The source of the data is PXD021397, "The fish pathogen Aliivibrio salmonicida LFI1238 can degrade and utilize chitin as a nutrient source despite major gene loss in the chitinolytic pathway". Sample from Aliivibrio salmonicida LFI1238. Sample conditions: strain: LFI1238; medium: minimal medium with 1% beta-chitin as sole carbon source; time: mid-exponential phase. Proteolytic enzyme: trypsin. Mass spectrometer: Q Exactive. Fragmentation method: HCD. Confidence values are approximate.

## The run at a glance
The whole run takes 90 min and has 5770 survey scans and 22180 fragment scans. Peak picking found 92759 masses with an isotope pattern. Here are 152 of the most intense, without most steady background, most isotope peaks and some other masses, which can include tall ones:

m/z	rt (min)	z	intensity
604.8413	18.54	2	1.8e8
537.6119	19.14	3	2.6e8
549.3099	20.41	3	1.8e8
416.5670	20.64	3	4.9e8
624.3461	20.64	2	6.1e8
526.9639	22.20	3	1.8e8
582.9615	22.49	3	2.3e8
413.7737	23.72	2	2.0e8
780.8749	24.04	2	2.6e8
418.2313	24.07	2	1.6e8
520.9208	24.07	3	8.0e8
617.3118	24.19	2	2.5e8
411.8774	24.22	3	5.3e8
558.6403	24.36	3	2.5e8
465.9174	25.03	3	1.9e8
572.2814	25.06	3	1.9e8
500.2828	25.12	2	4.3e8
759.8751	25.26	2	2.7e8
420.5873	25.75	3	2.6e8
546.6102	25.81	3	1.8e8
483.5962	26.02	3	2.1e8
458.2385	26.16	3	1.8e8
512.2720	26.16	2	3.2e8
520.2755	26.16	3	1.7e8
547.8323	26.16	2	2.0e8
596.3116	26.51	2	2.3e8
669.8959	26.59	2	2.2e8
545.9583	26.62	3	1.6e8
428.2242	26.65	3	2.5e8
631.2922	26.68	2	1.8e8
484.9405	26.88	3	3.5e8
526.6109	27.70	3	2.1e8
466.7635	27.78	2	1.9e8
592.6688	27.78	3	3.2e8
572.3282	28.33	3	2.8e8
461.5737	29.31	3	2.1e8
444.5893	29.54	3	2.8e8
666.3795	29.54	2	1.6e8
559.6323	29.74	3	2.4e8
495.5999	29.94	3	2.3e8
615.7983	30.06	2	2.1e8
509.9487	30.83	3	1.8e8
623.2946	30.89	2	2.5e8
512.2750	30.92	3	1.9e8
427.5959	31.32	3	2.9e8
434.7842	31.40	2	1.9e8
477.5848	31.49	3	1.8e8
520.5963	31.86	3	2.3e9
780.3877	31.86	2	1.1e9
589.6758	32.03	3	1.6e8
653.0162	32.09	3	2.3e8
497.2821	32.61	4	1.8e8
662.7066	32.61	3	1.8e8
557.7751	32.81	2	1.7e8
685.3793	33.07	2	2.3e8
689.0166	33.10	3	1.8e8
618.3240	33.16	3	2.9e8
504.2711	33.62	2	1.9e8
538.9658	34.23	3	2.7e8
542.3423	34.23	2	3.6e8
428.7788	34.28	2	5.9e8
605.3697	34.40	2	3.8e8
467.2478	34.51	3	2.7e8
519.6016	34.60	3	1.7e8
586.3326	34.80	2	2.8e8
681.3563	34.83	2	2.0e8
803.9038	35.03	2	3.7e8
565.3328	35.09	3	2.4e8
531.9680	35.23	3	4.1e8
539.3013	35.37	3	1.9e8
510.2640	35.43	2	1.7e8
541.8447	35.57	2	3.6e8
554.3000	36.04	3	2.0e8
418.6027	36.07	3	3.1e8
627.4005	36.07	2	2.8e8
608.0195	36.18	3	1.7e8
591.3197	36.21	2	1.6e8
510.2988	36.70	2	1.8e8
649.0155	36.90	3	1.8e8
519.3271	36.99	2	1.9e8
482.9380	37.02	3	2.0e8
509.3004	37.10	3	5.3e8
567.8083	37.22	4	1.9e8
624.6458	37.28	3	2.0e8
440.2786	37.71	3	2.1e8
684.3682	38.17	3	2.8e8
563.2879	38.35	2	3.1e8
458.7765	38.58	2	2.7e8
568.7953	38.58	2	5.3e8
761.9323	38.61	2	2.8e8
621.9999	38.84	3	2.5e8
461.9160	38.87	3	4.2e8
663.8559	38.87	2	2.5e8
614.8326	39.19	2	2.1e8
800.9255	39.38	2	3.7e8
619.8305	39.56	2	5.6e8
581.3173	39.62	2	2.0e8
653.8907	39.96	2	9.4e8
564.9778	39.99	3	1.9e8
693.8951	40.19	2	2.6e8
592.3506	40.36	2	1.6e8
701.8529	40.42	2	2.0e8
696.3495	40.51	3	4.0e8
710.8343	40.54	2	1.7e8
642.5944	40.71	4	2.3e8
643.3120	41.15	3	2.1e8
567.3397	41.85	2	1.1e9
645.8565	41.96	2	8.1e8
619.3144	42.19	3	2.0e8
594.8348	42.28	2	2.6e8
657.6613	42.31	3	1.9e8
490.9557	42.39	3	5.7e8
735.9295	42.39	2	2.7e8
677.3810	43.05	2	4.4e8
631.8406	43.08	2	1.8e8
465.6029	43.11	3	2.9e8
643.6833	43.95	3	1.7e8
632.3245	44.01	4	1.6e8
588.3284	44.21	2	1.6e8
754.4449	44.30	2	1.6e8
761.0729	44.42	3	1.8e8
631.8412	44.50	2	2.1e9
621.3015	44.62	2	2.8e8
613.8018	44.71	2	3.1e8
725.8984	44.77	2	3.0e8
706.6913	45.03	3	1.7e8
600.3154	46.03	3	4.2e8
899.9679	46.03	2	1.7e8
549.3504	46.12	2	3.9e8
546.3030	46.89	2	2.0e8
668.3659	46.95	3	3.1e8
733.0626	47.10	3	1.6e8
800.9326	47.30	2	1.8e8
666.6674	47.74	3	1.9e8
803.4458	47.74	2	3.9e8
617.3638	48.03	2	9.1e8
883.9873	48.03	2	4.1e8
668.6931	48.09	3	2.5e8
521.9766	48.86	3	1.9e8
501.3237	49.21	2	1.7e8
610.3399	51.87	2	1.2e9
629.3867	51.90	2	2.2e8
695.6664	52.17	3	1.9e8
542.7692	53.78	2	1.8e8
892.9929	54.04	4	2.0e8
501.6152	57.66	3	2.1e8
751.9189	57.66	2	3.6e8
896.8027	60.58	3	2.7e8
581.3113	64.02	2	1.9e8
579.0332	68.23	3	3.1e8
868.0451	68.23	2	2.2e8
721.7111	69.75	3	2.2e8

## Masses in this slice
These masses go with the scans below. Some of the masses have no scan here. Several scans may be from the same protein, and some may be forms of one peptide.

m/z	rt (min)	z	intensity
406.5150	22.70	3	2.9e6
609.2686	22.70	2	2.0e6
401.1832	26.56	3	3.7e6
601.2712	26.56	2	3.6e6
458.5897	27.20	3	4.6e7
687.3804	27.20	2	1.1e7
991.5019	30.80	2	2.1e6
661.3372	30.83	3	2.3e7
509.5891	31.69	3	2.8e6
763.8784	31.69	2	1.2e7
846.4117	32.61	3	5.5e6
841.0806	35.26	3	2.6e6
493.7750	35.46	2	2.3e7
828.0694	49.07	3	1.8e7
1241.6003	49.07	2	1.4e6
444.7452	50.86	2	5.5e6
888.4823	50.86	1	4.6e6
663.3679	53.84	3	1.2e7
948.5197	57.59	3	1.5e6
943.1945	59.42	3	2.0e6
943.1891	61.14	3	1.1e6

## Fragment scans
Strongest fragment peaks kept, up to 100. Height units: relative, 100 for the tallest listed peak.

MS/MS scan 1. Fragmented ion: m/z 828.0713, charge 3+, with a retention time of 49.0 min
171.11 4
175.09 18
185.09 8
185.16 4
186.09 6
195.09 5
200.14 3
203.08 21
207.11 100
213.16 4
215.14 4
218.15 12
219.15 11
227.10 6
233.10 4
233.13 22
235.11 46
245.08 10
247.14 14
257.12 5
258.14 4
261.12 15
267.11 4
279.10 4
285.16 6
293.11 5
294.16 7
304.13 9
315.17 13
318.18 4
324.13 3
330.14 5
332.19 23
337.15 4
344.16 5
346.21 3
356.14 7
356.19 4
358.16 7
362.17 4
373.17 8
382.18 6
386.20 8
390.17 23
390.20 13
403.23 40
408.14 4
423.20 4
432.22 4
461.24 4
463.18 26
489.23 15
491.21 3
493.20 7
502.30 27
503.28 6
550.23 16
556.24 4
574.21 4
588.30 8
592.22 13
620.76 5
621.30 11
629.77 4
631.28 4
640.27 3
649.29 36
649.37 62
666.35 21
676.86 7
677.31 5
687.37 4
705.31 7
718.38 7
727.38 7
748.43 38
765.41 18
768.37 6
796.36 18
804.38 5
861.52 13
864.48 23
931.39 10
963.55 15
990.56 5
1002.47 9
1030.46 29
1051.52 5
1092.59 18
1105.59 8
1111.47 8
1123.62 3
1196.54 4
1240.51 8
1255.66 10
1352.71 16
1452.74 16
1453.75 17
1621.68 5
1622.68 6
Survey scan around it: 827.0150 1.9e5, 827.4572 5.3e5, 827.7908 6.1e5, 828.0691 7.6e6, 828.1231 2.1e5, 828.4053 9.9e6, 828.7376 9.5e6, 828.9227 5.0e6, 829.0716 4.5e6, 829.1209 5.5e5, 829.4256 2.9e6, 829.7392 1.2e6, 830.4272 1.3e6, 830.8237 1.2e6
Assignment: SFFPEEHGVPSYDELVFVANAK
How sure: 0.99
Alternatives: none
Source protein: Exported protein (VSAL_II0489, B6ERB2)
Assignments:
200.14: y2-H2O
207.11: a2
218.15: y2
235.11: b2
257.12: internal-ANA
285.16: internal-VAN
294.16: internal-HGV
315.17: y3-NH3
318.18: internal-FVA
324.13: internal-EHG
332.19: y3
346.21: internal-VFV
356.14: internal-PEE
356.19: internal-VANA
358.16: internal-DEL
382.18: b3
386.20: y4-NH3
403.23: y4
408.14: internal-YDE
423.20: internal-EHGV
432.22: internal-FVAN
463.18: internal-PSYD
493.20: internal-PEEH
502.30: y5
550.23: internal-PEEHG
592.22: internal-PSYDE
649.29: internal-PEEHGV
649.37: y6
705.31: internal-PSYDEL
748.43: y7
861.52: y8
931.39: b8
990.56: y9
1002.47: a9
1030.46: b9
1105.59: y10
1196.54: b11-H2O
1452.74: y13
1453.75: y13 iso1
1621.68: b14
1622.68: b14 iso1
Likely interfering peptide: AMTPYEVVVYLNEK (2+), giving b2 203.08, b3 304.13, y3 390.20, y4 503.28, y5 666.35, y6 765.41, y7 864.48, y8 963.55, y9 1092.59, y10 1255.66, y11 1352.71

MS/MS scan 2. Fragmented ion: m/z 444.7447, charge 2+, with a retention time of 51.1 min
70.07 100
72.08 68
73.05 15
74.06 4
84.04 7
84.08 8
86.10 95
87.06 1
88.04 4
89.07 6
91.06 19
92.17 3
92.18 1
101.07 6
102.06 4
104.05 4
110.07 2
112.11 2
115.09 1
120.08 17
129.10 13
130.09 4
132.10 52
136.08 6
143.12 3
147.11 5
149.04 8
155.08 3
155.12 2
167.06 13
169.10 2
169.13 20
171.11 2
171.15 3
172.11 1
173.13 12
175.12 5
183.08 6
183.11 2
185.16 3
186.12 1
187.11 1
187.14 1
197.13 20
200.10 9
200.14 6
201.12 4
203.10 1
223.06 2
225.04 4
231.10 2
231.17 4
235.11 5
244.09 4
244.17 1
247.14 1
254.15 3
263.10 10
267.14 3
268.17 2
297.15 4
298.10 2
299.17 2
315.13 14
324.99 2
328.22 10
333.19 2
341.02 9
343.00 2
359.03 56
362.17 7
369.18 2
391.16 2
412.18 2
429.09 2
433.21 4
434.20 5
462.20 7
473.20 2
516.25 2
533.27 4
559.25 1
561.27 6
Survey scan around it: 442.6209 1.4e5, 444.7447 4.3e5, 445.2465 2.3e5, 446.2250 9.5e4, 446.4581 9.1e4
Assignment: AQDFVPVL
How sure: 0.99
Alternatives: none
Source protein: Exported protein (VSAL_II0489, B6ERB2)
Assignments:
70.07: immonium P
72.08: immonium V
84.04: immonium Q-NH3
86.10: immonium L/I
88.04: immonium D
101.07: immonium Q
120.08: immonium F
132.10: y1
169.13: internal-VP-CO
172.11: a2
183.08: b2-NH3
197.13: internal-VP
200.10: b2
231.17: y2
235.11: internal-DF-CO
244.09: internal-QD
247.14: internal-FV
263.10: internal-DF
298.10: b3-NH3
315.13: b3
328.22: y3
362.17: internal-DFV
391.16: internal-QDF
434.20: a4
462.20: b4
533.27: a5
561.27: b5

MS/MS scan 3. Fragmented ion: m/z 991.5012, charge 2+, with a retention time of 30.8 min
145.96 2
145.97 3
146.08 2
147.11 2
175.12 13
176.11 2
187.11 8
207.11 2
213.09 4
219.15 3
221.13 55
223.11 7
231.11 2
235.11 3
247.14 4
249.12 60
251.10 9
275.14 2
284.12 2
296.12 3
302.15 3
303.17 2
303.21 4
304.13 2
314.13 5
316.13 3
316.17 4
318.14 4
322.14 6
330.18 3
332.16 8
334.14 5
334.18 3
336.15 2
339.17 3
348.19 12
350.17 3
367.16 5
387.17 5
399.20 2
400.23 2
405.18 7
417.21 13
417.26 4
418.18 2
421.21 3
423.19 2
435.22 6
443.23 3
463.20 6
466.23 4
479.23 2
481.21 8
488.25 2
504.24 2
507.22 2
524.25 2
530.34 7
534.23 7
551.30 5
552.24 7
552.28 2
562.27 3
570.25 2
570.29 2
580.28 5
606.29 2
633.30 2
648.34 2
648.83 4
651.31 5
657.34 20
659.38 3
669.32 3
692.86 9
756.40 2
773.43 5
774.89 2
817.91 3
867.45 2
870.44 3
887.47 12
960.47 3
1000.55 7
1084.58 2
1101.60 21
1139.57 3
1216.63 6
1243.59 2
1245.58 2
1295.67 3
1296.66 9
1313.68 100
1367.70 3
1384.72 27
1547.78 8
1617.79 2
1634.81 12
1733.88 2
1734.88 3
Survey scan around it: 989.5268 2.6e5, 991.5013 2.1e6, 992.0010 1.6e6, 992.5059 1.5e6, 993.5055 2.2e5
Assignment: TFVSYAPDTLNNELNKR
How sure: 0.99
Alternatives: none
Source protein: Exported protein (VSAL_II0489, B6ERB2)
Assignments:
175.12: y1
187.11: internal-VS
207.11: internal-YA-CO
213.09: internal-PD
219.15: internal-FV-CO
221.13: a2
223.11: internal-SY-CO
231.11: b2-H2O
235.11: internal-YA
247.14: internal-FV
249.12: b2
251.10: internal-SY
284.12: internal-APD
296.12: internal-PDT-H2O
303.21: y2
304.13: internal-SYA-H2O
314.13: internal-PDT
316.17: internal-FVS-H2O
322.14: internal-SYA
330.18: b3-H2O
332.16: internal-YAP
334.18: internal-FVS
348.19: b3
350.17: internal-VSY
400.23: y3-NH3
417.21: b4-H2O
417.26: y3
421.21: internal-VSYA
435.22: b4
443.23: internal-TLNN
530.34: y4
551.30: y9 2+
580.28: b5-H2O
648.34: y11-H2O 2+
648.83: y11-NH3 2+
651.31: b6-H2O
657.34: y11 2+
659.38: y5
669.32: b6
692.86: y12 2+
756.40: y6-NH3
773.43: y6
817.91: y14 2+
867.45: y15 2+
870.44: y7-NH3
887.47: y7
1000.55: y8
1084.58: y9-NH3
1101.60: y9
1216.63: y10
1295.67: y11-H2O
1296.66: y11-NH3
1313.68: y11
1367.70: y12-NH3
1384.72: y12
1547.78: y13
1617.79: y14-NH3
1634.81: y14
1733.88: y15
1734.88: y15 iso1

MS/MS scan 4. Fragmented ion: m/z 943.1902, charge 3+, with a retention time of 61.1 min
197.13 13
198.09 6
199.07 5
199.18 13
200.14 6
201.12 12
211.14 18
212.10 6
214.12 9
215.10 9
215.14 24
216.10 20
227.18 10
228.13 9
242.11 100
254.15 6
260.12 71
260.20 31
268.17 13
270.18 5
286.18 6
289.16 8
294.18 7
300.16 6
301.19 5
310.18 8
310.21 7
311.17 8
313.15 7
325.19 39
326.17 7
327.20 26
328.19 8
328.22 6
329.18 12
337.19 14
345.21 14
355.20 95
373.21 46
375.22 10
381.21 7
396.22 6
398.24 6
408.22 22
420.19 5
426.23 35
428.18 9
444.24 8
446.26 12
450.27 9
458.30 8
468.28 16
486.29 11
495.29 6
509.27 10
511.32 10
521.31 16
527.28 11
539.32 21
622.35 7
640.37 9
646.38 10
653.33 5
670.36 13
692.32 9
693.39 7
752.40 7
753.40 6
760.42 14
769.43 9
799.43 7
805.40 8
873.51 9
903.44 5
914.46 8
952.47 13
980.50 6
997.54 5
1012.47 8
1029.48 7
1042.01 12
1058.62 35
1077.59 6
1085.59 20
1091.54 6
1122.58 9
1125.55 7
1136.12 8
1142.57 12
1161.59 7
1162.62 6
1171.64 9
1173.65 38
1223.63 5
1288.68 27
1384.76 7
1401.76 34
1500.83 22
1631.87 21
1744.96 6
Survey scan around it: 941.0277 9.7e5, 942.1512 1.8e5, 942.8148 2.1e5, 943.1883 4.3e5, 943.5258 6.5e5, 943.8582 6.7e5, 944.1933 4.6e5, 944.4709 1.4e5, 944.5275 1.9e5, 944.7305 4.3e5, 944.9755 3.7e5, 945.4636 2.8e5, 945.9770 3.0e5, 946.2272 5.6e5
Assignment: SATLIATPLNTLMVLDN[+0.9840]GKINSLADLK
How sure: 0.99
Alternatives: none
Source protein: Exported protein (VSAL_II0489, B6ERB2)
Assignments:
197.13: internal-TL-H2O
198.09: internal-NT-H2O
199.18: internal-LI-CO
200.14: internal-LN-CO
201.12: internal-SL
211.14: internal-PL
215.14: internal-TL
216.10: internal-NT
227.18: internal-LI
228.13: internal-LN
242.11: b3-H2O
260.12: b3
260.20: y2
268.17: internal-ATL-H2O
286.18: internal-ATL
300.16: internal-LAD
310.21: internal-TLI-H2O
311.17: internal-LNT-H2O
325.19: internal-PLN
328.19: internal-VLD
328.22: internal-TLI
329.18: internal-LNT
345.21: a4
355.20: b4-H2O
373.21: b4
375.22: y3
426.23: internal-TPLN
446.26: y4
458.30: a5
468.28: b5-H2O
486.29: b5
539.32: b6-H2O
640.37: b7-H2O
646.38: y6
670.36: internal-PLNTLM
760.42: y7
873.51: y8
1058.62: y10
1085.59: y20 2+
1136.12: y21 2+
1171.64: y22 2+
1173.65: y11
1288.68: y12
1401.76: y13
1500.83: y14
1631.87: y15
1744.96: y16

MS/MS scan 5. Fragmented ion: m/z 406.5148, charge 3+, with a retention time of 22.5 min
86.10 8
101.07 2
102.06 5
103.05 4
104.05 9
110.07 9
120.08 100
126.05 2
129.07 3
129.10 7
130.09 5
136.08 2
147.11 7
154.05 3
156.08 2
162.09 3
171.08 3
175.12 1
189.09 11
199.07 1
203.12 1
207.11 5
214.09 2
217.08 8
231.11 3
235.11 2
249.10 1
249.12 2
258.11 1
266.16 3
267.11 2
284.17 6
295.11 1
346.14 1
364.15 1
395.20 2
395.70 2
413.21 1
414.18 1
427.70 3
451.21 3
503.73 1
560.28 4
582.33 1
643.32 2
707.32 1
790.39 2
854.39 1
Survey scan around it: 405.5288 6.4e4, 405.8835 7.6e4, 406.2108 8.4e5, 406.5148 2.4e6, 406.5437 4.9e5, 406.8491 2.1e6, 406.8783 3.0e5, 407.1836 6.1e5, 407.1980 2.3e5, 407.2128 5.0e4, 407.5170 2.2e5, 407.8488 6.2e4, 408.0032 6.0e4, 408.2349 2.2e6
Assignment: FSEFM[+15.9949]FEHK
How sure: 0.99
Alternatives: none
Source protein: Exported protein (VSAL_II0489, B6ERB2)
Assignments:
102.06: immonium E
104.05: immonium M
110.07: immonium H
120.08: immonium F
129.10: y1-H2O
130.09: y1-NH3
147.11: y1
189.09: internal-SE-CO
199.07: internal-SE-H2O
207.11: y3 2+
217.08: internal-SE
235.11: b2
249.10: internal-EH-H2O
266.16: y2-H2O
267.11: internal-EH
284.17: y2
295.11: internal-FM[+15.9949]
346.14: b3-H2O
364.15: b3
395.20: y3-H2O
395.70: y6-CH4SO 2+
413.21: y3
414.18: internal-FEH
427.70: y6 2+
560.28: y4
643.32: y5-CH4SO
707.32: y5
790.39: y6-CH4SO
854.39: y6

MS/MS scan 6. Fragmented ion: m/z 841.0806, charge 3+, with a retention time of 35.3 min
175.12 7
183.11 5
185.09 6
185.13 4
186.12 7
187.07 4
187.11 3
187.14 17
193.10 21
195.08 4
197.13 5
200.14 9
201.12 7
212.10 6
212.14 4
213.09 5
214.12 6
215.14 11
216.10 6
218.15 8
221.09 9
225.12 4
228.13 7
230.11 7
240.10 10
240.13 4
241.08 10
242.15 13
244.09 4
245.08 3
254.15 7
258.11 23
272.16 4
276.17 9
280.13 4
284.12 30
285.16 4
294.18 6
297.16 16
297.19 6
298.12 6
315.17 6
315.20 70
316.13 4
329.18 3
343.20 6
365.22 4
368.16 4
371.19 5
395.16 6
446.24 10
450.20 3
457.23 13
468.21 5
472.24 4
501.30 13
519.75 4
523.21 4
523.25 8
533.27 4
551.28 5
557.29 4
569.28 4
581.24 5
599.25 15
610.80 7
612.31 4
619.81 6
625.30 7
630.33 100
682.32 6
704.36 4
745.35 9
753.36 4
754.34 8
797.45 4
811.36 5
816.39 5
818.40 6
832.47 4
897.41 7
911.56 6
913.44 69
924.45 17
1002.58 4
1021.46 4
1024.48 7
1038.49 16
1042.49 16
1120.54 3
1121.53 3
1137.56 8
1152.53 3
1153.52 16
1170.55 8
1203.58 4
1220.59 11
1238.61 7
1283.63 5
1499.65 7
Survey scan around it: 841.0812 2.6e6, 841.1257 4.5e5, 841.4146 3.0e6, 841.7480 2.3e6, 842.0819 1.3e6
Assignment: GYFKEEGLNVTIQEPADPSMPAK
How sure: 0.99
Alternatives: none
Source protein: Exported protein (VSAL_II0489, B6ERB2)
Assignments:
185.09: internal-PS
186.12: internal-NV-CO
187.07: internal-EG
187.14: internal-TI-CO
193.10: a2
197.13: internal-TI-H2O
201.12: y2-NH3
213.09: internal-DP
214.12: internal-NV
215.14: internal-TI
218.15: y2
221.09: b2
228.13: internal-LN
230.11: internal-QE-CO
240.10: internal-QE-H2O
242.15: internal-IQ
258.11: internal-QE
276.17: internal-FK
284.12: internal-PAD
285.16: internal-GLN
297.19: y3-H2O
298.12: internal-PSM-H2O
315.20: y3
316.13: internal-PSM
343.20: internal-TIQ
368.16: b3
371.19: internal-IQE
446.24: y4
457.23: y9 2+
468.21: internal-PADPS
472.24: internal-TIQE
519.75: b9 2+
533.27: y5
569.28: b10 2+
599.25: internal-PADPSM
610.80: b11-H2O 2+
612.31: y6-H2O
619.81: b11 2+
625.30: b5
630.33: y6
745.35: y7
754.34: b6
811.36: b7
816.39: y8
913.44: y9
924.45: b8
1021.46: b9-NH3
1024.48: y10-H2O
1038.49: b9
1042.49: y10
1120.54: b10-NH3
1137.56: b10
1153.52: y11-NH3
1170.55: y11
1220.59: b11-H2O
1238.61: b11
1283.63: y12
Likely interfering peptide: AKDEADEQEAM[+15.9949]ATLNTKPEDGGFGSAMADAFK (4+), giving b2 200.14, y2 294.18, b3 315.17, y3 365.22, y5 551.28, y6 682.32, y7 753.36, y9 897.41, y15 1499.65

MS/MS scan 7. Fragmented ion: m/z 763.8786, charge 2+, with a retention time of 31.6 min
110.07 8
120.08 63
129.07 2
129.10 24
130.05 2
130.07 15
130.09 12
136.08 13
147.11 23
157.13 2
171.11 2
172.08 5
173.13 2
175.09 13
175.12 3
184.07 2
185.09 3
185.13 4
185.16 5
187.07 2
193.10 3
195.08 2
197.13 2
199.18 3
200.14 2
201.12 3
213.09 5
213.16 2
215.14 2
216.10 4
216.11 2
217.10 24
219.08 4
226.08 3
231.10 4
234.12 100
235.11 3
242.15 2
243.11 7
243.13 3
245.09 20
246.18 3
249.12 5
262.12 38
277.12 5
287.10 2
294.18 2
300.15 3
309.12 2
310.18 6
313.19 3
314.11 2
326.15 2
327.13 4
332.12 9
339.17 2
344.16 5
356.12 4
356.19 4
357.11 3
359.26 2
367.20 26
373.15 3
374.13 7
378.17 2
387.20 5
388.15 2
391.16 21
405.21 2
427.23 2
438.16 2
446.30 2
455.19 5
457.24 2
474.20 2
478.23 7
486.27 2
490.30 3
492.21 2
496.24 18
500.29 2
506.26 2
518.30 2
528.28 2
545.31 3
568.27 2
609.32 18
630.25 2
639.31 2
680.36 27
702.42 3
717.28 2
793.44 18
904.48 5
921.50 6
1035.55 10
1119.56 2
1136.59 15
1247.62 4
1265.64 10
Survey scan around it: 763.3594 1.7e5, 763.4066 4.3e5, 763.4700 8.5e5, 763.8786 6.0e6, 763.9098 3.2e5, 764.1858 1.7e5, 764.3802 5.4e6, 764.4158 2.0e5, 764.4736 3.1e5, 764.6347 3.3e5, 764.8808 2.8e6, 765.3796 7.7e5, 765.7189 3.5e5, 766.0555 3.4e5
Assignment: NFETNQLALEGYK
How sure: 0.99
Alternatives: none
Source protein: Exported protein (VSAL_II0489, B6ERB2)
Assignments:
120.08: immonium F
129.10: y1-H2O
130.09: y1-NH3
136.08: immonium Y
147.11: y1
157.13: internal-LA-CO
185.13: internal-LA
187.07: internal-EG
213.09: internal-ET-H2O
215.14: internal-LE-CO
216.10: internal-TN
231.10: internal-ET
234.12: a2
242.15: internal-QL
243.11: internal-NQ
243.13: internal-LE
245.09: b2-NH3
249.12: internal-FE-CO
262.12: b2
277.12: internal-FE
300.15: internal-LEG
310.18: y2
313.19: internal-QLA
326.15: internal-TNQ-H2O
344.16: internal-TNQ
356.19: internal-NQL
367.20: y3
373.15: b3-H2O
374.13: b3-NH3
378.17: internal-FET
391.16: b3
427.23: internal-NQLA
457.24: internal-TNQL
474.20: b4-H2O
478.23: y4-H2O
492.21: b4
496.24: y4
609.32: y5
680.36: y6
717.28: b6-NH3
793.44: y7
904.48: y8-NH3
921.50: y8
1035.55: y9
1119.56: y10-NH3
1136.59: y10
1247.62: y11-H2O
1265.64: y11

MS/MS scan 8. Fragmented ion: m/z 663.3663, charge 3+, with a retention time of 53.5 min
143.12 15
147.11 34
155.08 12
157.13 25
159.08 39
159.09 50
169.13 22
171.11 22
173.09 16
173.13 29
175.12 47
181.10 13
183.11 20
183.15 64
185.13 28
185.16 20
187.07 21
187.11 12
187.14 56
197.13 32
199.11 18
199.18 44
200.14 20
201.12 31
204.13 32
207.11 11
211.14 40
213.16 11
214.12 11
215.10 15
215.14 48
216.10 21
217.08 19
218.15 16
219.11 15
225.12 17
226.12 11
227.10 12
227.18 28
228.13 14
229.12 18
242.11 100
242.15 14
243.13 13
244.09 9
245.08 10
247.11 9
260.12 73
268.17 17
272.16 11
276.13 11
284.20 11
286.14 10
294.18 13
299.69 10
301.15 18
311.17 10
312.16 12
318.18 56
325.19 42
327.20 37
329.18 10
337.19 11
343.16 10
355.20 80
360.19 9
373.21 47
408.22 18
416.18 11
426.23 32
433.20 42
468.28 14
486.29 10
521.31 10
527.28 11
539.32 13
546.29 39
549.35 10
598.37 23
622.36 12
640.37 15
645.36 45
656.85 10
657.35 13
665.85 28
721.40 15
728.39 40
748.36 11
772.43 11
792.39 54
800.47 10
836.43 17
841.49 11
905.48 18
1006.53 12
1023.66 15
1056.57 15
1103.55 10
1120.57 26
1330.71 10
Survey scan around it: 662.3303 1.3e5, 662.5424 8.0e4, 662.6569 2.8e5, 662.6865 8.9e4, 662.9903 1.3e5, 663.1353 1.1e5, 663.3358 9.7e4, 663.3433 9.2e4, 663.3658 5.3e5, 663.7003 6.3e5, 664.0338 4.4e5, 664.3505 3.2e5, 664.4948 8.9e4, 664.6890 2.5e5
Against scan 4, the neutral mass is about 839.47 Da lighter. The peaks in common include scan 4's b3, b4 and b5. Shifted by that mass, divided by the ion's charge: scan 4's y15 to 792.39 (y7 here), y16 to 905.48 (y8 here), y20 2+ to 665.85 (y12 2+ here).
Assignment: SATLIATPLNTLM[+15.9949]VLDNGK
How sure: 0.99
Alternatives: none
Source protein: Exported protein (VSAL_II0489, B6ERB2)
Assignments:
147.11: y1
159.08: b2
187.11: y2-NH3
204.13: y2
242.11: b3-H2O
260.12: b3
301.15: y3-NH3
311.17: internal-LNT-H2O
318.18: y3
325.19: internal-PLN
329.18: internal-LNT
343.16: internal-LDN
355.20: b4-H2O
360.19: internal-LM[+15.9949]V
373.21: b4
416.18: y4-NH3
426.23: internal-TPLN
433.20: y4
468.28: b5-H2O
486.29: b5
539.32: b6-H2O
546.29: y5
640.37: b7-H2O
645.36: y6
656.85: y12-H2O 2+
657.35: y12-H2O 2+ iso1
665.85: y12 2+
728.39: y7-CH4SO
792.39: y7
905.48: y8
1006.53: y9
1056.57: y10-CH4SO
1103.55: y10-NH3
1120.57: y10
1330.71: y12
Likely interfering peptide: LGIVKPWNATWFASSQEFADNLDGDFKVR (5+), giving b2 171.11, y1 175.12, b3 284.20, y4 549.35, y6 721.40, y7 836.43

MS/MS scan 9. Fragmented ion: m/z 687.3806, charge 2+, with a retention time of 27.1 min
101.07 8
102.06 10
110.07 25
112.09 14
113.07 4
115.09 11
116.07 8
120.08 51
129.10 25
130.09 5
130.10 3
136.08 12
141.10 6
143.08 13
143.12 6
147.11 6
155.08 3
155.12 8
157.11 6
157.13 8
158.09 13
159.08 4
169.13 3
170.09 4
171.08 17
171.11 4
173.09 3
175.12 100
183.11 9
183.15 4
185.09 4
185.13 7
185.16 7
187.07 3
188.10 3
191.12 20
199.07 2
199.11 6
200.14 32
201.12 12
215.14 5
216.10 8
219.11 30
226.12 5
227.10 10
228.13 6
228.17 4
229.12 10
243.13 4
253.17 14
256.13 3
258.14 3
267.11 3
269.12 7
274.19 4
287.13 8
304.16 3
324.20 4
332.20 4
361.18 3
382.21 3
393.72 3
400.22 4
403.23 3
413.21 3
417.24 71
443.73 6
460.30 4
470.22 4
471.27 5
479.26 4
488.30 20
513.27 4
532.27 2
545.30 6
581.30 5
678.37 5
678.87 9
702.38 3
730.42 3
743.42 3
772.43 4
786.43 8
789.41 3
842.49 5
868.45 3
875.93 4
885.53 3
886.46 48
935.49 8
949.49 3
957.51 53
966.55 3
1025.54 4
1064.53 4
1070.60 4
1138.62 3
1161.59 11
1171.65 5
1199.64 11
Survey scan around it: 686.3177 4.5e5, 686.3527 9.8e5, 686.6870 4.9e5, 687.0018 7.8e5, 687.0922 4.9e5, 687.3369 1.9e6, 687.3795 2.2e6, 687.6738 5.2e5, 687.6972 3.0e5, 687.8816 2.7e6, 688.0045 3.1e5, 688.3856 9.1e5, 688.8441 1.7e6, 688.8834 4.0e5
Assignment: FALRPSAVDLER
How sure: 0.99
Alternatives: none
Source protein: Exported protein (VSAL_II0489, B6ERB2)
Assignments:
102.06: immonium E
112.09: immonium R-NH3
120.08: immonium F
143.12: internal-AV-CO
157.11: y1-H2O
157.13: internal-AL-CO
158.09: y1-NH3
159.08: internal-SA
171.11: internal-AV
175.12: y1
185.09: internal-PS
185.13: internal-AL
191.12: a2
201.12: internal-DL-CO
215.14: internal-LE-CO
219.11: b2
229.12: internal-DL
243.13: internal-LE
256.13: internal-PSA
258.14: internal-SAV
287.13: y2-NH3
304.16: y2
332.20: b3
400.22: y3-NH3
417.24: y3
443.73: y8 2+
460.30: a4
470.22: internal-PSAVD
471.27: b4-NH3
479.26: b9 2+
488.30: b4
513.27: y9-NH3 2+
532.27: y4
678.37: p-H2O 2+
678.87: p-NH3 2+
702.38: y6
743.42: b7
789.41: y7
842.49: b8
868.45: y8-H2O
886.46: y8
957.51: b9
1025.54: y9-NH3
1070.60: b10
1138.62: y10-NH3
1171.65: a11
1199.64: b11

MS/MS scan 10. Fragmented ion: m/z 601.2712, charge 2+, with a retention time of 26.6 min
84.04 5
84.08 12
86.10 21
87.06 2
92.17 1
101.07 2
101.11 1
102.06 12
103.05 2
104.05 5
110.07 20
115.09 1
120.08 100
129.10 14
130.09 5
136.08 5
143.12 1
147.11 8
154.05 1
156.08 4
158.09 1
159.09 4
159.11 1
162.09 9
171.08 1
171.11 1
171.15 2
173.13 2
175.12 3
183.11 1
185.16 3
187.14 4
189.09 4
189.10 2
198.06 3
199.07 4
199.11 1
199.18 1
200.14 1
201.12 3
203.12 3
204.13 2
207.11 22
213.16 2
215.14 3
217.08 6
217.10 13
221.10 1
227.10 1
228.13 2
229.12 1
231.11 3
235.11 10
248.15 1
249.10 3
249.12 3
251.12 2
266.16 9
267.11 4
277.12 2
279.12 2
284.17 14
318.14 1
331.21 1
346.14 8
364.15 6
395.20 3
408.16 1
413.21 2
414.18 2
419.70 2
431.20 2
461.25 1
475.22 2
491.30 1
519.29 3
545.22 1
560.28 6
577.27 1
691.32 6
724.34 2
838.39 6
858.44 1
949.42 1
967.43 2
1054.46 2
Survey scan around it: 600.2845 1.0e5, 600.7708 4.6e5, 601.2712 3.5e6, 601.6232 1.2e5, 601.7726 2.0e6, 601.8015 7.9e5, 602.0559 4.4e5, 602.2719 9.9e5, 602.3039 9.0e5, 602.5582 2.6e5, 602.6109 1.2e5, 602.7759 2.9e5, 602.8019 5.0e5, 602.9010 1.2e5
Against scan 5, the neutral mass is about 15.99 Da lighter. Shared peaks include scan 5's b2, b3, y1, y2, y3 and y4. Moved by the same mass, divided by the ion's charge: that scan's y5 to 691.32, y6 to 838.39, y6 2+ to 419.70.
Assignment: FSEFMFEHK
How sure: 0.99
Alternatives: none
Source protein: Exported protein (VSAL_II0489, B6ERB2)
Assignments:
84.04: immonium E-H2O
84.08: immonium K-NH3
101.11: immonium K
102.06: immonium E
104.05: immonium M
110.07: immonium H
120.08: immonium F
129.10: y1-H2O
130.09: y1-NH3
147.11: y1
189.09: internal-SE-CO
199.07: internal-SE-H2O
207.11: a2
217.08: internal-SE
217.10: b2-H2O
235.11: b2
249.10: internal-EH-H2O
249.12: internal-EF-CO
251.12: internal-FM-CO
266.16: y2-H2O
267.11: internal-EH
277.12: internal-EF
279.12: internal-FM
284.17: y2
346.14: b3-H2O
364.15: b3
395.20: y3-H2O
408.16: internal-EFM
413.21: y3
414.18: internal-FEH
419.70: y6 2+
475.22: y7-H2O 2+
545.22: internal-MFEH
560.28: y4
691.32: y5
838.39: y6
949.42: y7-H2O
967.43: y7
1054.46: y8

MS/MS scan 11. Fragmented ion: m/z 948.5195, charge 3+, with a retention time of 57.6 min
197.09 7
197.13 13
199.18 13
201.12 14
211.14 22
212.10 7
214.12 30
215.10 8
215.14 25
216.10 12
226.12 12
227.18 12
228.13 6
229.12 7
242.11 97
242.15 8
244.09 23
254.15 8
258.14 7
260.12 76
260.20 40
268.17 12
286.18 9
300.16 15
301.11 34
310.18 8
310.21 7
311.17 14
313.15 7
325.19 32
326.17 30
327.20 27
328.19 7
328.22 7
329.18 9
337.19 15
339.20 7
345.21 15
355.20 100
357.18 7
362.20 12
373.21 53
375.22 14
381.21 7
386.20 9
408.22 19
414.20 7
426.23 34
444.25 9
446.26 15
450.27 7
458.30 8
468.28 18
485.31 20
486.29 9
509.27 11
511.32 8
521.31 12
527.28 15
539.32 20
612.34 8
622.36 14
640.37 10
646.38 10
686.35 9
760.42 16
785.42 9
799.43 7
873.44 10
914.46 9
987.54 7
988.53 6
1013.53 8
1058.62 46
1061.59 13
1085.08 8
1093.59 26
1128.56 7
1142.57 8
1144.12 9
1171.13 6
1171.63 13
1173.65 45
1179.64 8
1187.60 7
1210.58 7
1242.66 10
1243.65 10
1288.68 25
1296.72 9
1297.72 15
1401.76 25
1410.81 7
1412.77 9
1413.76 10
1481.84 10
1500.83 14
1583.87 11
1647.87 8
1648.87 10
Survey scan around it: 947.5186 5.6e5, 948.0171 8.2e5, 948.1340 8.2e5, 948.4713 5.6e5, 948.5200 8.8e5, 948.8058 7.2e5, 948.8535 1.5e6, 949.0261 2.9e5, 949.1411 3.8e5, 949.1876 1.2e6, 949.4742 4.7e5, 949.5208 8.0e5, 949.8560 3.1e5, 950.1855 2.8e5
Relative to scan 4, this peptide measures about 15.99 Da heavier. Shared peaks include that scan's y4, y6, y7, y10, y11, y12, y13 and y14. Moved by the same mass, divided by the ion's charge: that scan's y15 to 1647.87, y20 2+ to 1093.59, y21 2+ to 1144.12, y22 2+ to 1179.64.
Assignment: SATLIATPLNTLM[+15.9949]VLDN[+0.9840]GKINSLADLK
How sure: 0.99
Alternatives: none
Source protein: Exported protein (VSAL_II0489, B6ERB2)
Assignments:
197.13: internal-TL-H2O
199.18: internal-LI-CO
201.12: internal-SL
211.14: internal-PL
215.14: internal-TL
216.10: internal-NT
227.18: internal-LI
228.13: internal-LN
229.12: internal-LD
242.11: b3-H2O
260.12: b3
260.20: y2
268.17: internal-ATL-H2O
286.18: internal-ATL
300.16: internal-LAD
310.21: internal-TLI-H2O
311.17: internal-LNT-H2O
325.19: internal-PLN
328.19: internal-VLD
328.22: internal-TLI
329.18: internal-LNT
345.21: a4
355.20: b4-H2O
373.21: b4
375.22: y3
386.20: internal-NSLA
426.23: internal-TPLN
446.26: y4
468.28: b5-H2O
539.32: b6-H2O
640.37: b7-H2O
646.38: y6
686.35: internal-PLNTLM[+15.9949]
760.42: y7
988.53: y18 2+
1058.62: y10
1061.59: y20-CH4SO 2+
1085.08: y20-NH3 2+
1093.59: y20 2+
1144.12: y21 2+
1173.65: y11
1179.64: y22 2+
1288.68: y12
1401.76: y13
1500.83: y14
1583.87: y15-CH4SO
1647.87: y15
1648.87: y15 iso1

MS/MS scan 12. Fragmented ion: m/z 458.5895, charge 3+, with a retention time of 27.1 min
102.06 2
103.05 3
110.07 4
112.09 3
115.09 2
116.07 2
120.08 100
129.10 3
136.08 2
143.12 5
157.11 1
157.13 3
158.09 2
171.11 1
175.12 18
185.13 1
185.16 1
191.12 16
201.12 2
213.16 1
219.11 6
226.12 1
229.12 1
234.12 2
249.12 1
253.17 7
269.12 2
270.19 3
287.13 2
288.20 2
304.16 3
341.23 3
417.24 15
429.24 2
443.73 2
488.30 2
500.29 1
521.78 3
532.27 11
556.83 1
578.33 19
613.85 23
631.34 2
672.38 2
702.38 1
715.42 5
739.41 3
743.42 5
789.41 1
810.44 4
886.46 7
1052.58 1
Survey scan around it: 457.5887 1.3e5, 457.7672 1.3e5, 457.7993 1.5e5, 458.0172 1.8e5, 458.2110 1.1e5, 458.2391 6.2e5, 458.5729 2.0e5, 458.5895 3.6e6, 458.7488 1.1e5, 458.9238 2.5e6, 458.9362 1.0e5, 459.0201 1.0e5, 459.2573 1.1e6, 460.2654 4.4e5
The same neutral mass as scan 9, at another charge and at about the same time. The peaks in common include that scan's y1, y2, y3, y4, y6, y7, y8 and y8 2+.
Assignment: FALRPSAVDLER
How sure: 0.99
Alternatives: none
Source protein: Exported protein (VSAL_II0489, B6ERB2)
Assignments:
102.06: immonium E
112.09: immonium R-NH3
120.08: immonium F
143.12: internal-AV-CO
157.11: y1-H2O
157.13: internal-AL-CO
158.09: y1-NH3
171.11: internal-AV
175.12: y1
185.13: internal-AL
191.12: a2
201.12: internal-DL-CO
219.11: b2
229.12: internal-DL
270.19: internal-LR
287.13: y2-NH3
304.16: y2
341.23: internal-ALR
417.24: y3
443.73: y8 2+
488.30: b4
521.78: y9 2+
532.27: y4
578.33: y10 2+
613.85: y11 2+
631.34: y5
672.38: b6
702.38: y6
715.42: a7
743.42: b7
789.41: y7
886.46: y8
1052.58: b10-H2O

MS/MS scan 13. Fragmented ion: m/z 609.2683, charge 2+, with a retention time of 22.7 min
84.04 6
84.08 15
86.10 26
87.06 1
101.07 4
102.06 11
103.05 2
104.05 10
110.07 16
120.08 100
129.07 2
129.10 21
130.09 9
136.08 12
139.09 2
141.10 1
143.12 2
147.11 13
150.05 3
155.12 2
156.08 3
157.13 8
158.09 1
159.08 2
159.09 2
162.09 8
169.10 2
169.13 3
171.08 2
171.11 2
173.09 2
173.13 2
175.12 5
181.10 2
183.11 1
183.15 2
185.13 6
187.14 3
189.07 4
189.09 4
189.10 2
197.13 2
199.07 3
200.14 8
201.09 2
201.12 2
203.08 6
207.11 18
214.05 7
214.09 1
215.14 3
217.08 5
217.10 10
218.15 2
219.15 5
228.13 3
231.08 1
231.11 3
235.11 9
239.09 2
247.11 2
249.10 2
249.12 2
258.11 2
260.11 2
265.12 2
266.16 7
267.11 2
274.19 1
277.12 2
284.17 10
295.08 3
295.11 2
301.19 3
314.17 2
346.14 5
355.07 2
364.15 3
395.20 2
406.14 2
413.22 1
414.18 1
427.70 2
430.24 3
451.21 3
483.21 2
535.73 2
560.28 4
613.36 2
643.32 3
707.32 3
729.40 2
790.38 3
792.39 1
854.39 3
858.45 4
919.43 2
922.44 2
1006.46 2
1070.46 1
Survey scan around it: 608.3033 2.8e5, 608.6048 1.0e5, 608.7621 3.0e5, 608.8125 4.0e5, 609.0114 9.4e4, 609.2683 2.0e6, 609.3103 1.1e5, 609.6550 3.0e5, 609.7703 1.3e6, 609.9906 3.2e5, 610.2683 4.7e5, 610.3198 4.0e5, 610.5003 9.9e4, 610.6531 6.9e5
The same neutral mass as scan 5, in a different charge state and at about the same time. Recurring here: scan 5's b3, y1, y2, y3, y4, y5, y6 and y6 2+.
Assignment: FSEFM[+15.9949]FEHK
How sure: 0.99
Alternatives: none
Source protein: Exported protein (VSAL_II0489, B6ERB2)
Assignments:
84.04: immonium E-H2O
84.08: immonium K-NH3
102.06: immonium E
104.05: immonium M
110.07: immonium H
120.08: immonium F
129.10: y1-H2O
130.09: y1-NH3
147.11: y1
189.09: internal-SE-CO
199.07: internal-SE-H2O
207.11: a2
217.08: internal-SE
217.10: b2-H2O
235.11: b2
249.10: internal-EH-H2O
249.12: internal-EF-CO
266.16: y2-H2O
267.11: internal-EH
277.12: internal-EF
284.17: y2
295.11: internal-FM[+15.9949]
346.14: b3-H2O
364.15: b3
395.20: y3-H2O
413.22: y3
414.18: internal-FEH
427.70: y6 2+
483.21: y7-H2O 2+
535.73: y8 2+
560.28: y4
643.32: y5-CH4SO
707.32: y5
790.38: y6-CH4SO
854.39: y6
919.43: y7-CH4SO
1006.46: y8-CH4SO
1070.46: y8

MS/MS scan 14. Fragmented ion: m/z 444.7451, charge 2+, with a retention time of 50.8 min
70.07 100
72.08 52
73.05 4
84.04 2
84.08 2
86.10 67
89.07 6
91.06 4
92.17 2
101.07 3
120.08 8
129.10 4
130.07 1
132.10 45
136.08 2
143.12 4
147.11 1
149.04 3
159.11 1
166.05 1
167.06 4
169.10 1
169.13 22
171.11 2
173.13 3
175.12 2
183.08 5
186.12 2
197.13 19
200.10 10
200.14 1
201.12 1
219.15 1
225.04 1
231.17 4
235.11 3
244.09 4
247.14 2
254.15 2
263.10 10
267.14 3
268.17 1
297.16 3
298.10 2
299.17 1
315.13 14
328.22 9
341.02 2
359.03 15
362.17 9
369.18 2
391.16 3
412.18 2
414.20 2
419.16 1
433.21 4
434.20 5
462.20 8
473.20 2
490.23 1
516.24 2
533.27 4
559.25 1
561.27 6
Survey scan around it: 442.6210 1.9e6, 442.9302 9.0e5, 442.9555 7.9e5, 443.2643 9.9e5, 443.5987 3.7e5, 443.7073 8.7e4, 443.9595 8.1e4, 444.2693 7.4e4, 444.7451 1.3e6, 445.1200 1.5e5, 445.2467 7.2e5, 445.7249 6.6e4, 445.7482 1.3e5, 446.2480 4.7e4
Same precursor as scan 2 and at about the same time. Recurring here: that scan's b2, b3, b4, b5, y1, y2 and y3.
Assignment: AQDFVPVL
How sure: 0.99
Alternatives: none
Source protein: Exported protein (VSAL_II0489, B6ERB2)
Assignments:
70.07: immonium P
72.08: immonium V
84.04: immonium Q-NH3
86.10: immonium L/I
101.07: immonium Q
120.08: immonium F
132.10: y1
169.13: internal-VP-CO
183.08: b2-NH3
197.13: internal-VP
200.10: b2
219.15: internal-FV-CO
231.17: y2
235.11: internal-DF-CO
244.09: internal-QD
247.14: internal-FV
263.10: internal-DF
298.10: b3-NH3
315.13: b3
328.22: y3
362.17: internal-DFV
391.16: internal-QDF
434.20: a4
462.20: b4
490.23: internal-QDFV
533.27: a5
561.27: b5

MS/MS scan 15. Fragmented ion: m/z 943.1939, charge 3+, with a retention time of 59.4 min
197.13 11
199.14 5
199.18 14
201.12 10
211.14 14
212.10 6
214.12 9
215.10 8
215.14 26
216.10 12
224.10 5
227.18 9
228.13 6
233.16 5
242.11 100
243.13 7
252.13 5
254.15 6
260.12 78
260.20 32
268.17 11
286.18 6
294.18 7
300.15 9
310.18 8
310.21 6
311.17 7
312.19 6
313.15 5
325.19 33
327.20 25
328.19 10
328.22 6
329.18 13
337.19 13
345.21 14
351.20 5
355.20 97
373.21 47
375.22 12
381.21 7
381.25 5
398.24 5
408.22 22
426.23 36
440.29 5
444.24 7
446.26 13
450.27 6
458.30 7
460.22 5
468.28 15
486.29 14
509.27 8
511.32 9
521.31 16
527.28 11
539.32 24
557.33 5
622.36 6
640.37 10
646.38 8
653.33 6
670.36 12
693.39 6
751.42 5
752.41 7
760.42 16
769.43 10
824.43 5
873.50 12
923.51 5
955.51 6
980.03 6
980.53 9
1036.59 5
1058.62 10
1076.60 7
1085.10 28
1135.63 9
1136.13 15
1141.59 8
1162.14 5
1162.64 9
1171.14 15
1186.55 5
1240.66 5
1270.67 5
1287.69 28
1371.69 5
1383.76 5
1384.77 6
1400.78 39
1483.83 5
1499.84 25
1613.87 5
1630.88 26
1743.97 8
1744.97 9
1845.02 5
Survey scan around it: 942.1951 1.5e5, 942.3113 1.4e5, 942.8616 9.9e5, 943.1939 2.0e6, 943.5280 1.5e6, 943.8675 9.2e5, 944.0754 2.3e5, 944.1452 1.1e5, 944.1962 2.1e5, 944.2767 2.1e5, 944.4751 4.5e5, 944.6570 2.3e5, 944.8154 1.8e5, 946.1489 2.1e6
Assignment: SATLIATPLNTLMVLDNGKINSLADLK picked at isotope +1
How sure: 0.99
Alternatives: none
Source protein: Exported protein (VSAL_II0489, B6ERB2)
Assignments:
197.13: internal-TL-H2O
199.18: internal-LI-CO
201.12: internal-SL
211.14: internal-PL
215.14: internal-TL
216.10: internal-NT
227.18: internal-LI
228.13: internal-LN
242.11: b3-H2O
260.12: b3
260.20: y2
268.17: internal-ATL-H2O
286.18: internal-ATL
294.18: internal-TPL-H2O
300.15: internal-LAD
310.21: internal-TLI-H2O
311.17: internal-LNT-H2O
312.19: internal-TPL
325.19: internal-PLN
328.19: internal-VLD
328.22: internal-TLI
329.18: internal-LNT
345.21: a4
355.20: b4-H2O
373.21: b4
375.22: y3
426.23: internal-TPLN
446.26: y4
458.30: a5
460.22: internal-NTLM
468.28: b5-H2O
486.29: b5
539.32: b6-H2O
557.33: b6
640.37: b7-H2O
646.38: y6
670.36: internal-PLNTLM
760.42: y7
873.50: y8
980.03: y18 2+
980.53: y18 2+ iso1
1058.62: y10
1076.60: y20-NH3 2+
1085.10: y20 2+
1135.63: y21 2+
1136.13: y21 2+ iso1
1162.14: y22-H2O 2+
1162.64: y22-NH3 2+
1171.14: y22 2+
1270.67: y12-NH3
1287.69: y12
1383.76: y13-NH3
1384.77: y13-NH3 iso1
1400.78: y13
1499.84: y14
1613.87: y15-NH3
1630.88: y15
1743.97: y16
1744.97: y16 iso1
1845.02: y17

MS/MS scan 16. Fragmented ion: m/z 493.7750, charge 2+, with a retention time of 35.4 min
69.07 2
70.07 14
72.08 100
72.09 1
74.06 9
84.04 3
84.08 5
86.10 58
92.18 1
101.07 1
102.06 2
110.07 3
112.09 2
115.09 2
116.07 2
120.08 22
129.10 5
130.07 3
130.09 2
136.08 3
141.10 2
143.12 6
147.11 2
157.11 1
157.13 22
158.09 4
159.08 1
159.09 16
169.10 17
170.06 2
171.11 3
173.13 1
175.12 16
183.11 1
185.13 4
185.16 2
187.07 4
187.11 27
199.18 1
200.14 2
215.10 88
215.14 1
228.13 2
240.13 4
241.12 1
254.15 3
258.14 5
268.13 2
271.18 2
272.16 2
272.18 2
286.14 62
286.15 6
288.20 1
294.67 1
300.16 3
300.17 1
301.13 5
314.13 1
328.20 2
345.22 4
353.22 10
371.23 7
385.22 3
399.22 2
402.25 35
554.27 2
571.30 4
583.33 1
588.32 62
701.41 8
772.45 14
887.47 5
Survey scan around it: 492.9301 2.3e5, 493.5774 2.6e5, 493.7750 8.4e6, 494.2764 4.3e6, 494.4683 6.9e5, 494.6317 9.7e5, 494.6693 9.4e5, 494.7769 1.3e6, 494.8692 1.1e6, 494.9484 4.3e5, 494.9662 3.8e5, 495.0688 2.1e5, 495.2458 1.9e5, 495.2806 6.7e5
Assignment: VDAIWGGLR
How sure: 0.99
Alternatives: none
Source protein: Exported protein (VSAL_II0489, B6ERB2)
Assignments:
72.08: immonium V
86.10: immonium L/I
112.09: immonium R-NH3
143.12: internal-GL-CO
157.11: y1-H2O
157.13: internal-AI-CO
158.09: y1-NH3
159.08: internal-DA-CO
159.09: immonium W
171.11: internal-GL
175.12: y1
185.13: internal-AI
187.07: internal-DA
187.11: a2
215.10: b2
228.13: internal-GGL
258.14: a3
268.13: b3-H2O
271.18: y2-NH3
272.18: internal-IW-CO
286.14: b3
286.15: y5-NH3 2+
288.20: y2
294.67: y5 2+
300.16: internal-DAI
300.17: internal-IW
301.13: internal-WGG
328.20: y3-NH3
345.22: y3
371.23: a4
385.22: y4-NH3
399.22: b4
402.25: y4
571.30: y5-NH3
588.32: y5
701.41: y6
772.45: y7
887.47: y8

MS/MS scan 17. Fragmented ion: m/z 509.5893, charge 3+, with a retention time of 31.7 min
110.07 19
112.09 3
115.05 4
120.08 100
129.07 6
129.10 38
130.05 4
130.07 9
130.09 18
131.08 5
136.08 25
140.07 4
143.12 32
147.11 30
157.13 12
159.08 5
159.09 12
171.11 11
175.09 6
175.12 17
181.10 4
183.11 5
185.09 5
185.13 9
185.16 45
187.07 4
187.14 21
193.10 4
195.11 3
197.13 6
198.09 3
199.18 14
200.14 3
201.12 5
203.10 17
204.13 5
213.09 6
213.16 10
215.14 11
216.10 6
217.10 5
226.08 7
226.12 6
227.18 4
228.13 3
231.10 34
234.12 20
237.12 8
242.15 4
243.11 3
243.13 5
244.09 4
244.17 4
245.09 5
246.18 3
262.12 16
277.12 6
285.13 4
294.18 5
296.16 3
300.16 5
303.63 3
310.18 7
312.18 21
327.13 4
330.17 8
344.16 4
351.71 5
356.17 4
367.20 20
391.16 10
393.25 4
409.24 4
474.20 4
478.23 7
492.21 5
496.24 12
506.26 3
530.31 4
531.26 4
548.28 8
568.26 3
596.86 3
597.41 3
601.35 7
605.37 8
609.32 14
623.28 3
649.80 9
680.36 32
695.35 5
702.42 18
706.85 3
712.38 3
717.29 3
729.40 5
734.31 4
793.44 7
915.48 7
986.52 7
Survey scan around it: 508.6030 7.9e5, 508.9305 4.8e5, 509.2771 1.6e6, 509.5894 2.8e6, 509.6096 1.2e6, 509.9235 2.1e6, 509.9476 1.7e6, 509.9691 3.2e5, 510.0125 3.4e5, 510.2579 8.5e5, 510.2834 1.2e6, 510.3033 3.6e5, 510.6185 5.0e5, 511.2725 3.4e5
Same neutral mass as scan 7, in a different charge state and at about the same time. Shared peaks include scan 7's b4, y1, y2, y3, y4, y5, y6 and y7.
Assignment: NFETNQLALEGYK
How sure: 0.99
Alternatives: none
Source protein: Exported protein (VSAL_II0489, B6ERB2)
Assignments:
120.08: immonium F
129.10: y1-H2O
130.09: y1-NH3
136.08: immonium Y
147.11: y1
234.12: a2
245.09: b2-NH3
262.12: b2
296.16: y5-H2O 2+
300.16: internal-LEG
310.18: y2
344.16: internal-TNQ
367.20: y3
391.16: b3
474.20: b4-H2O
478.23: y4-H2O
492.21: b4
496.24: y4
609.32: y5
680.36: y6
717.29: b6-NH3
734.31: b6
793.44: y7
Likely interfering peptide: VITEVAWQAHFVK (3+), giving b2 213.16, y2 246.18, y3 393.25, y4 530.31, y5 601.35, y6 729.40, y7 915.48, y8 986.52

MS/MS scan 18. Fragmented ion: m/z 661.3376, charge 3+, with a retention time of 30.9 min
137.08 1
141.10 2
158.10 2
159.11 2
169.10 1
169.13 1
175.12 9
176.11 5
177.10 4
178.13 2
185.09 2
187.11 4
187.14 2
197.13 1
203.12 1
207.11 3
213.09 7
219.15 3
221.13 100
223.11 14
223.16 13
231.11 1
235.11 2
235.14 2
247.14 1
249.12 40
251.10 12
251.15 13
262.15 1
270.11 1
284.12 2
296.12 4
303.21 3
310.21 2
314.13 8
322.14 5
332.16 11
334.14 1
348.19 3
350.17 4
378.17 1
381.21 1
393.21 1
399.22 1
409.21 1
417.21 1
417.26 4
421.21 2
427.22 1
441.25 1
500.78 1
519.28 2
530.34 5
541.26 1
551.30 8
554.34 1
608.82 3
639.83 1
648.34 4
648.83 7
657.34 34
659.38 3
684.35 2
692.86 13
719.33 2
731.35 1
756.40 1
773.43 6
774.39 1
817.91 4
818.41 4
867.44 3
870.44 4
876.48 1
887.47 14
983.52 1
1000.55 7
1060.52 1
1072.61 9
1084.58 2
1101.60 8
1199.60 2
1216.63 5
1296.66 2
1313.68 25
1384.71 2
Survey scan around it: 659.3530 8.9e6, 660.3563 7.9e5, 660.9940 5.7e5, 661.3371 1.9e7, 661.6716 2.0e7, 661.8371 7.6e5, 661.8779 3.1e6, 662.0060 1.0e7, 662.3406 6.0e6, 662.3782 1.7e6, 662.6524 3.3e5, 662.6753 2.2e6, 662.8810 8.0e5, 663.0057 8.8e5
Same neutral mass as scan 3, in a different charge state and at about the same time. Recurring here: that scan's y9 2+, y10, y11, y11 2+, y12, y12 2+, y14 2+ and y15 2+.
Assignment: TFVSYAPDTLNNELNKR
How sure: 0.99
Alternatives: none
Source protein: Exported protein (VSAL_II0489, B6ERB2)
Assignments:
141.10: internal-AP-CO
159.11: internal-VS-CO
169.10: internal-AP
175.12: y1
185.09: internal-PD-CO
187.11: internal-VS
207.11: internal-YA-CO
213.09: internal-PD
219.15: internal-FV-CO
221.13: a2
223.11: internal-SY-CO
231.11: b2-H2O
235.11: internal-YA
247.14: internal-FV
249.12: b2
251.10: internal-SY
284.12: internal-APD
296.12: internal-PDT-H2O
303.21: y2
314.13: internal-PDT
322.14: internal-SYA
332.16: internal-YAP
348.19: b3
350.17: internal-VSY
417.21: b4-H2O
417.26: y3
421.21: internal-VSYA
427.22: internal-PDTL
500.78: y8 2+
530.34: y4
541.26: internal-PDTLN
551.30: y9 2+
608.82: y10 2+
648.34: y11-H2O 2+
648.83: y11-NH3 2+
657.34: y11 2+
659.38: y5
684.35: y12-NH3 2+
692.86: y12 2+
756.40: y6-NH3
773.43: y6
774.39: y13 2+
817.91: y14 2+
818.41: y14 2+ iso1
867.44: y15 2+
870.44: y7-NH3
887.47: y7
983.52: y8-NH3
1000.55: y8
1084.58: y9-NH3
1101.60: y9
1199.60: y10-NH3
1216.63: y10
1296.66: y11-NH3
1313.68: y11
1384.71: y12

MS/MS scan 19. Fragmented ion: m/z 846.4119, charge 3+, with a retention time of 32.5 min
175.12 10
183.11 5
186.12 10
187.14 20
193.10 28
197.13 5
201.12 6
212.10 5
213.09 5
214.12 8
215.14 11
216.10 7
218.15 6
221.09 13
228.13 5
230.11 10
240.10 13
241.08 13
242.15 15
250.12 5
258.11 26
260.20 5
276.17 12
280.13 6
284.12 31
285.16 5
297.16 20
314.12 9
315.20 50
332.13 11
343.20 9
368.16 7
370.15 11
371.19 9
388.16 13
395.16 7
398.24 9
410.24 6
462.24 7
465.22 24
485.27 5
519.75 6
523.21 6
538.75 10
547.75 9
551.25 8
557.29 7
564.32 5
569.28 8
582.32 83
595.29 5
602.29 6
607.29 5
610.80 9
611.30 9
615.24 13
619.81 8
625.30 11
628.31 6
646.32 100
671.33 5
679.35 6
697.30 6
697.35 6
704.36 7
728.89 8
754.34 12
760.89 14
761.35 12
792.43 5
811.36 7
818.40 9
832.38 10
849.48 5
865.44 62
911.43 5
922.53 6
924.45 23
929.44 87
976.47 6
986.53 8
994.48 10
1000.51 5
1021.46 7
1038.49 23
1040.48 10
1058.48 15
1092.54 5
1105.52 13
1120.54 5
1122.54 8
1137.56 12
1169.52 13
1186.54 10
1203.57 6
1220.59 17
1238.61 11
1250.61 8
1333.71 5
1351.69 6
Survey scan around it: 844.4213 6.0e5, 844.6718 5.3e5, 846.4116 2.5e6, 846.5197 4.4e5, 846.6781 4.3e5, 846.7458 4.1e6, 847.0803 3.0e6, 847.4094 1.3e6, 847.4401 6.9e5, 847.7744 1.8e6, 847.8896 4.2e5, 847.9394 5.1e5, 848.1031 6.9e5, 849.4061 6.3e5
Against scan 6, this peptide measures about 15.99 Da heavier. Shared peaks include scan 6's b9, b9 2+, b10, b10 2+, b11, b11 2+, y2 and y3. Moved by the same mass: that scan's y4 to 462.24, y6 to 646.32, y7 to 761.35, y8 to 832.38, y9 to 929.44.
Assignment: GYFKEEGLNVTIQEPADPSM[+15.9949]PAK
How sure: 0.99
Alternatives: none
Source protein: Exported protein (VSAL_II0489, B6ERB2)
Assignments:
186.12: internal-NV-CO
187.14: internal-TI-CO
193.10: a2
197.13: internal-TI-H2O
201.12: y2-NH3
213.09: internal-DP
214.12: internal-NV
215.14: internal-TI
218.15: y2
221.09: b2
228.13: internal-LN
230.11: internal-QE-CO
240.10: internal-QE-H2O
242.15: internal-IQ
258.11: internal-QE
276.17: internal-FK
284.12: internal-PAD
285.16: internal-GLN
314.12: internal-PSM[+15.9949]-H2O
315.20: y3
332.13: internal-PSM[+15.9949]
343.20: internal-TIQ
368.16: b3
371.19: internal-IQE
398.24: y4-CH4SO
462.24: y4
465.22: y9 2+
485.27: y5-CH4SO
519.75: b9 2+
569.28: b10 2+
582.32: y6-CH4SO
607.29: b5-H2O
610.80: b11-H2O 2+
611.30: b11-H2O 2+ iso1
615.24: internal-PADPSM[+15.9949]
619.81: b11 2+
625.30: b5
628.31: y6-H2O
646.32: y6
697.35: y7-CH4SO
754.34: b6
761.35: y7
811.36: b7
832.38: y8
865.44: y9-CH4SO
911.43: y9-H2O
924.45: b8
929.44: y9
994.48: y10-CH4SO
1021.46: b9-NH3
1038.49: b9
1040.48: y10-H2O
1058.48: y10
1120.54: b10-NH3
1122.54: y11-CH4SO
1137.56: b10
1169.52: y11-NH3
1186.54: y11
1220.59: b11-H2O
1238.61: b11
1351.69: b12

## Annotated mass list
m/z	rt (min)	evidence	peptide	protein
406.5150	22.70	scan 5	FSEFM[+15.9949]FEHK	Exported protein (B6ERB2)
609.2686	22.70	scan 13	FSEFM[+15.9949]FEHK	Exported protein (B6ERB2)
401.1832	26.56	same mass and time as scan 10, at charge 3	FSEFMFEHK	Exported protein (B6ERB2)
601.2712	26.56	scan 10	FSEFMFEHK	Exported protein (B6ERB2)
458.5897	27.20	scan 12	FALRPSAVDLER	Exported protein (B6ERB2)
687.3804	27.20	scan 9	FALRPSAVDLER	Exported protein (B6ERB2)
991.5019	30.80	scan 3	TFVSYAPDTLNNELNKR	Exported protein (B6ERB2)
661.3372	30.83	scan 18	TFVSYAPDTLNNELNKR	Exported protein (B6ERB2)
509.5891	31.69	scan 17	NFETNQLALEGYK	Exported protein (B6ERB2)
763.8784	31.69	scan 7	NFETNQLALEGYK	Exported protein (B6ERB2)
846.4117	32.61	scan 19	GYFKEEGLNVTIQEPADPSM[+15.9949]PAK	Exported protein (B6ERB2)
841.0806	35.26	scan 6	GYFKEEGLNVTIQEPADPSMPAK	Exported protein (B6ERB2)
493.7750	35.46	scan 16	VDAIWGGLR	Exported protein (B6ERB2)
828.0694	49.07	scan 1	SFFPEEHGVPSYDELVFVANAK	Exported protein (B6ERB2)
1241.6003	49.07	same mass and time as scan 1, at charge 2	SFFPEEHGVPSYDELVFVANAK	Exported protein (B6ERB2)
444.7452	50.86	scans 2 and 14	AQDFVPVL	Exported protein (B6ERB2)
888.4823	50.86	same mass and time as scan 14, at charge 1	AQDFVPVL	Exported protein (B6ERB2)
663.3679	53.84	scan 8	SATLIATPLNTLM[+15.9949]VLDNGK	Exported protein (B6ERB2)
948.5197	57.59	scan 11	SATLIATPLNTLM[+15.9949]VLDN[+0.9840]GKINSLADLK	Exported protein (B6ERB2)
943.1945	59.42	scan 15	SATLIATPLNTLMVLDNGKINSLADLK picked at isotope +1	Exported protein (B6ERB2)
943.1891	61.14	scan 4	SATLIATPLNTLMVLDN[+0.9840]GKINSLADLK	Exported protein (B6ERB2)

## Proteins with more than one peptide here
- Scans 1, 2, 3, 4, 5, 6, 7, 8, 9, 10, 11, 12, 13, 14, 15, 16, 17, 18 and 19: 10 peptides of Exported protein (VSAL_II0489, B6ERB2). These scans cover residues 50-72, 102-128, 176-197, 200-221, 252-268, 277-288, 292-300 and 308-315 of its 315 residues.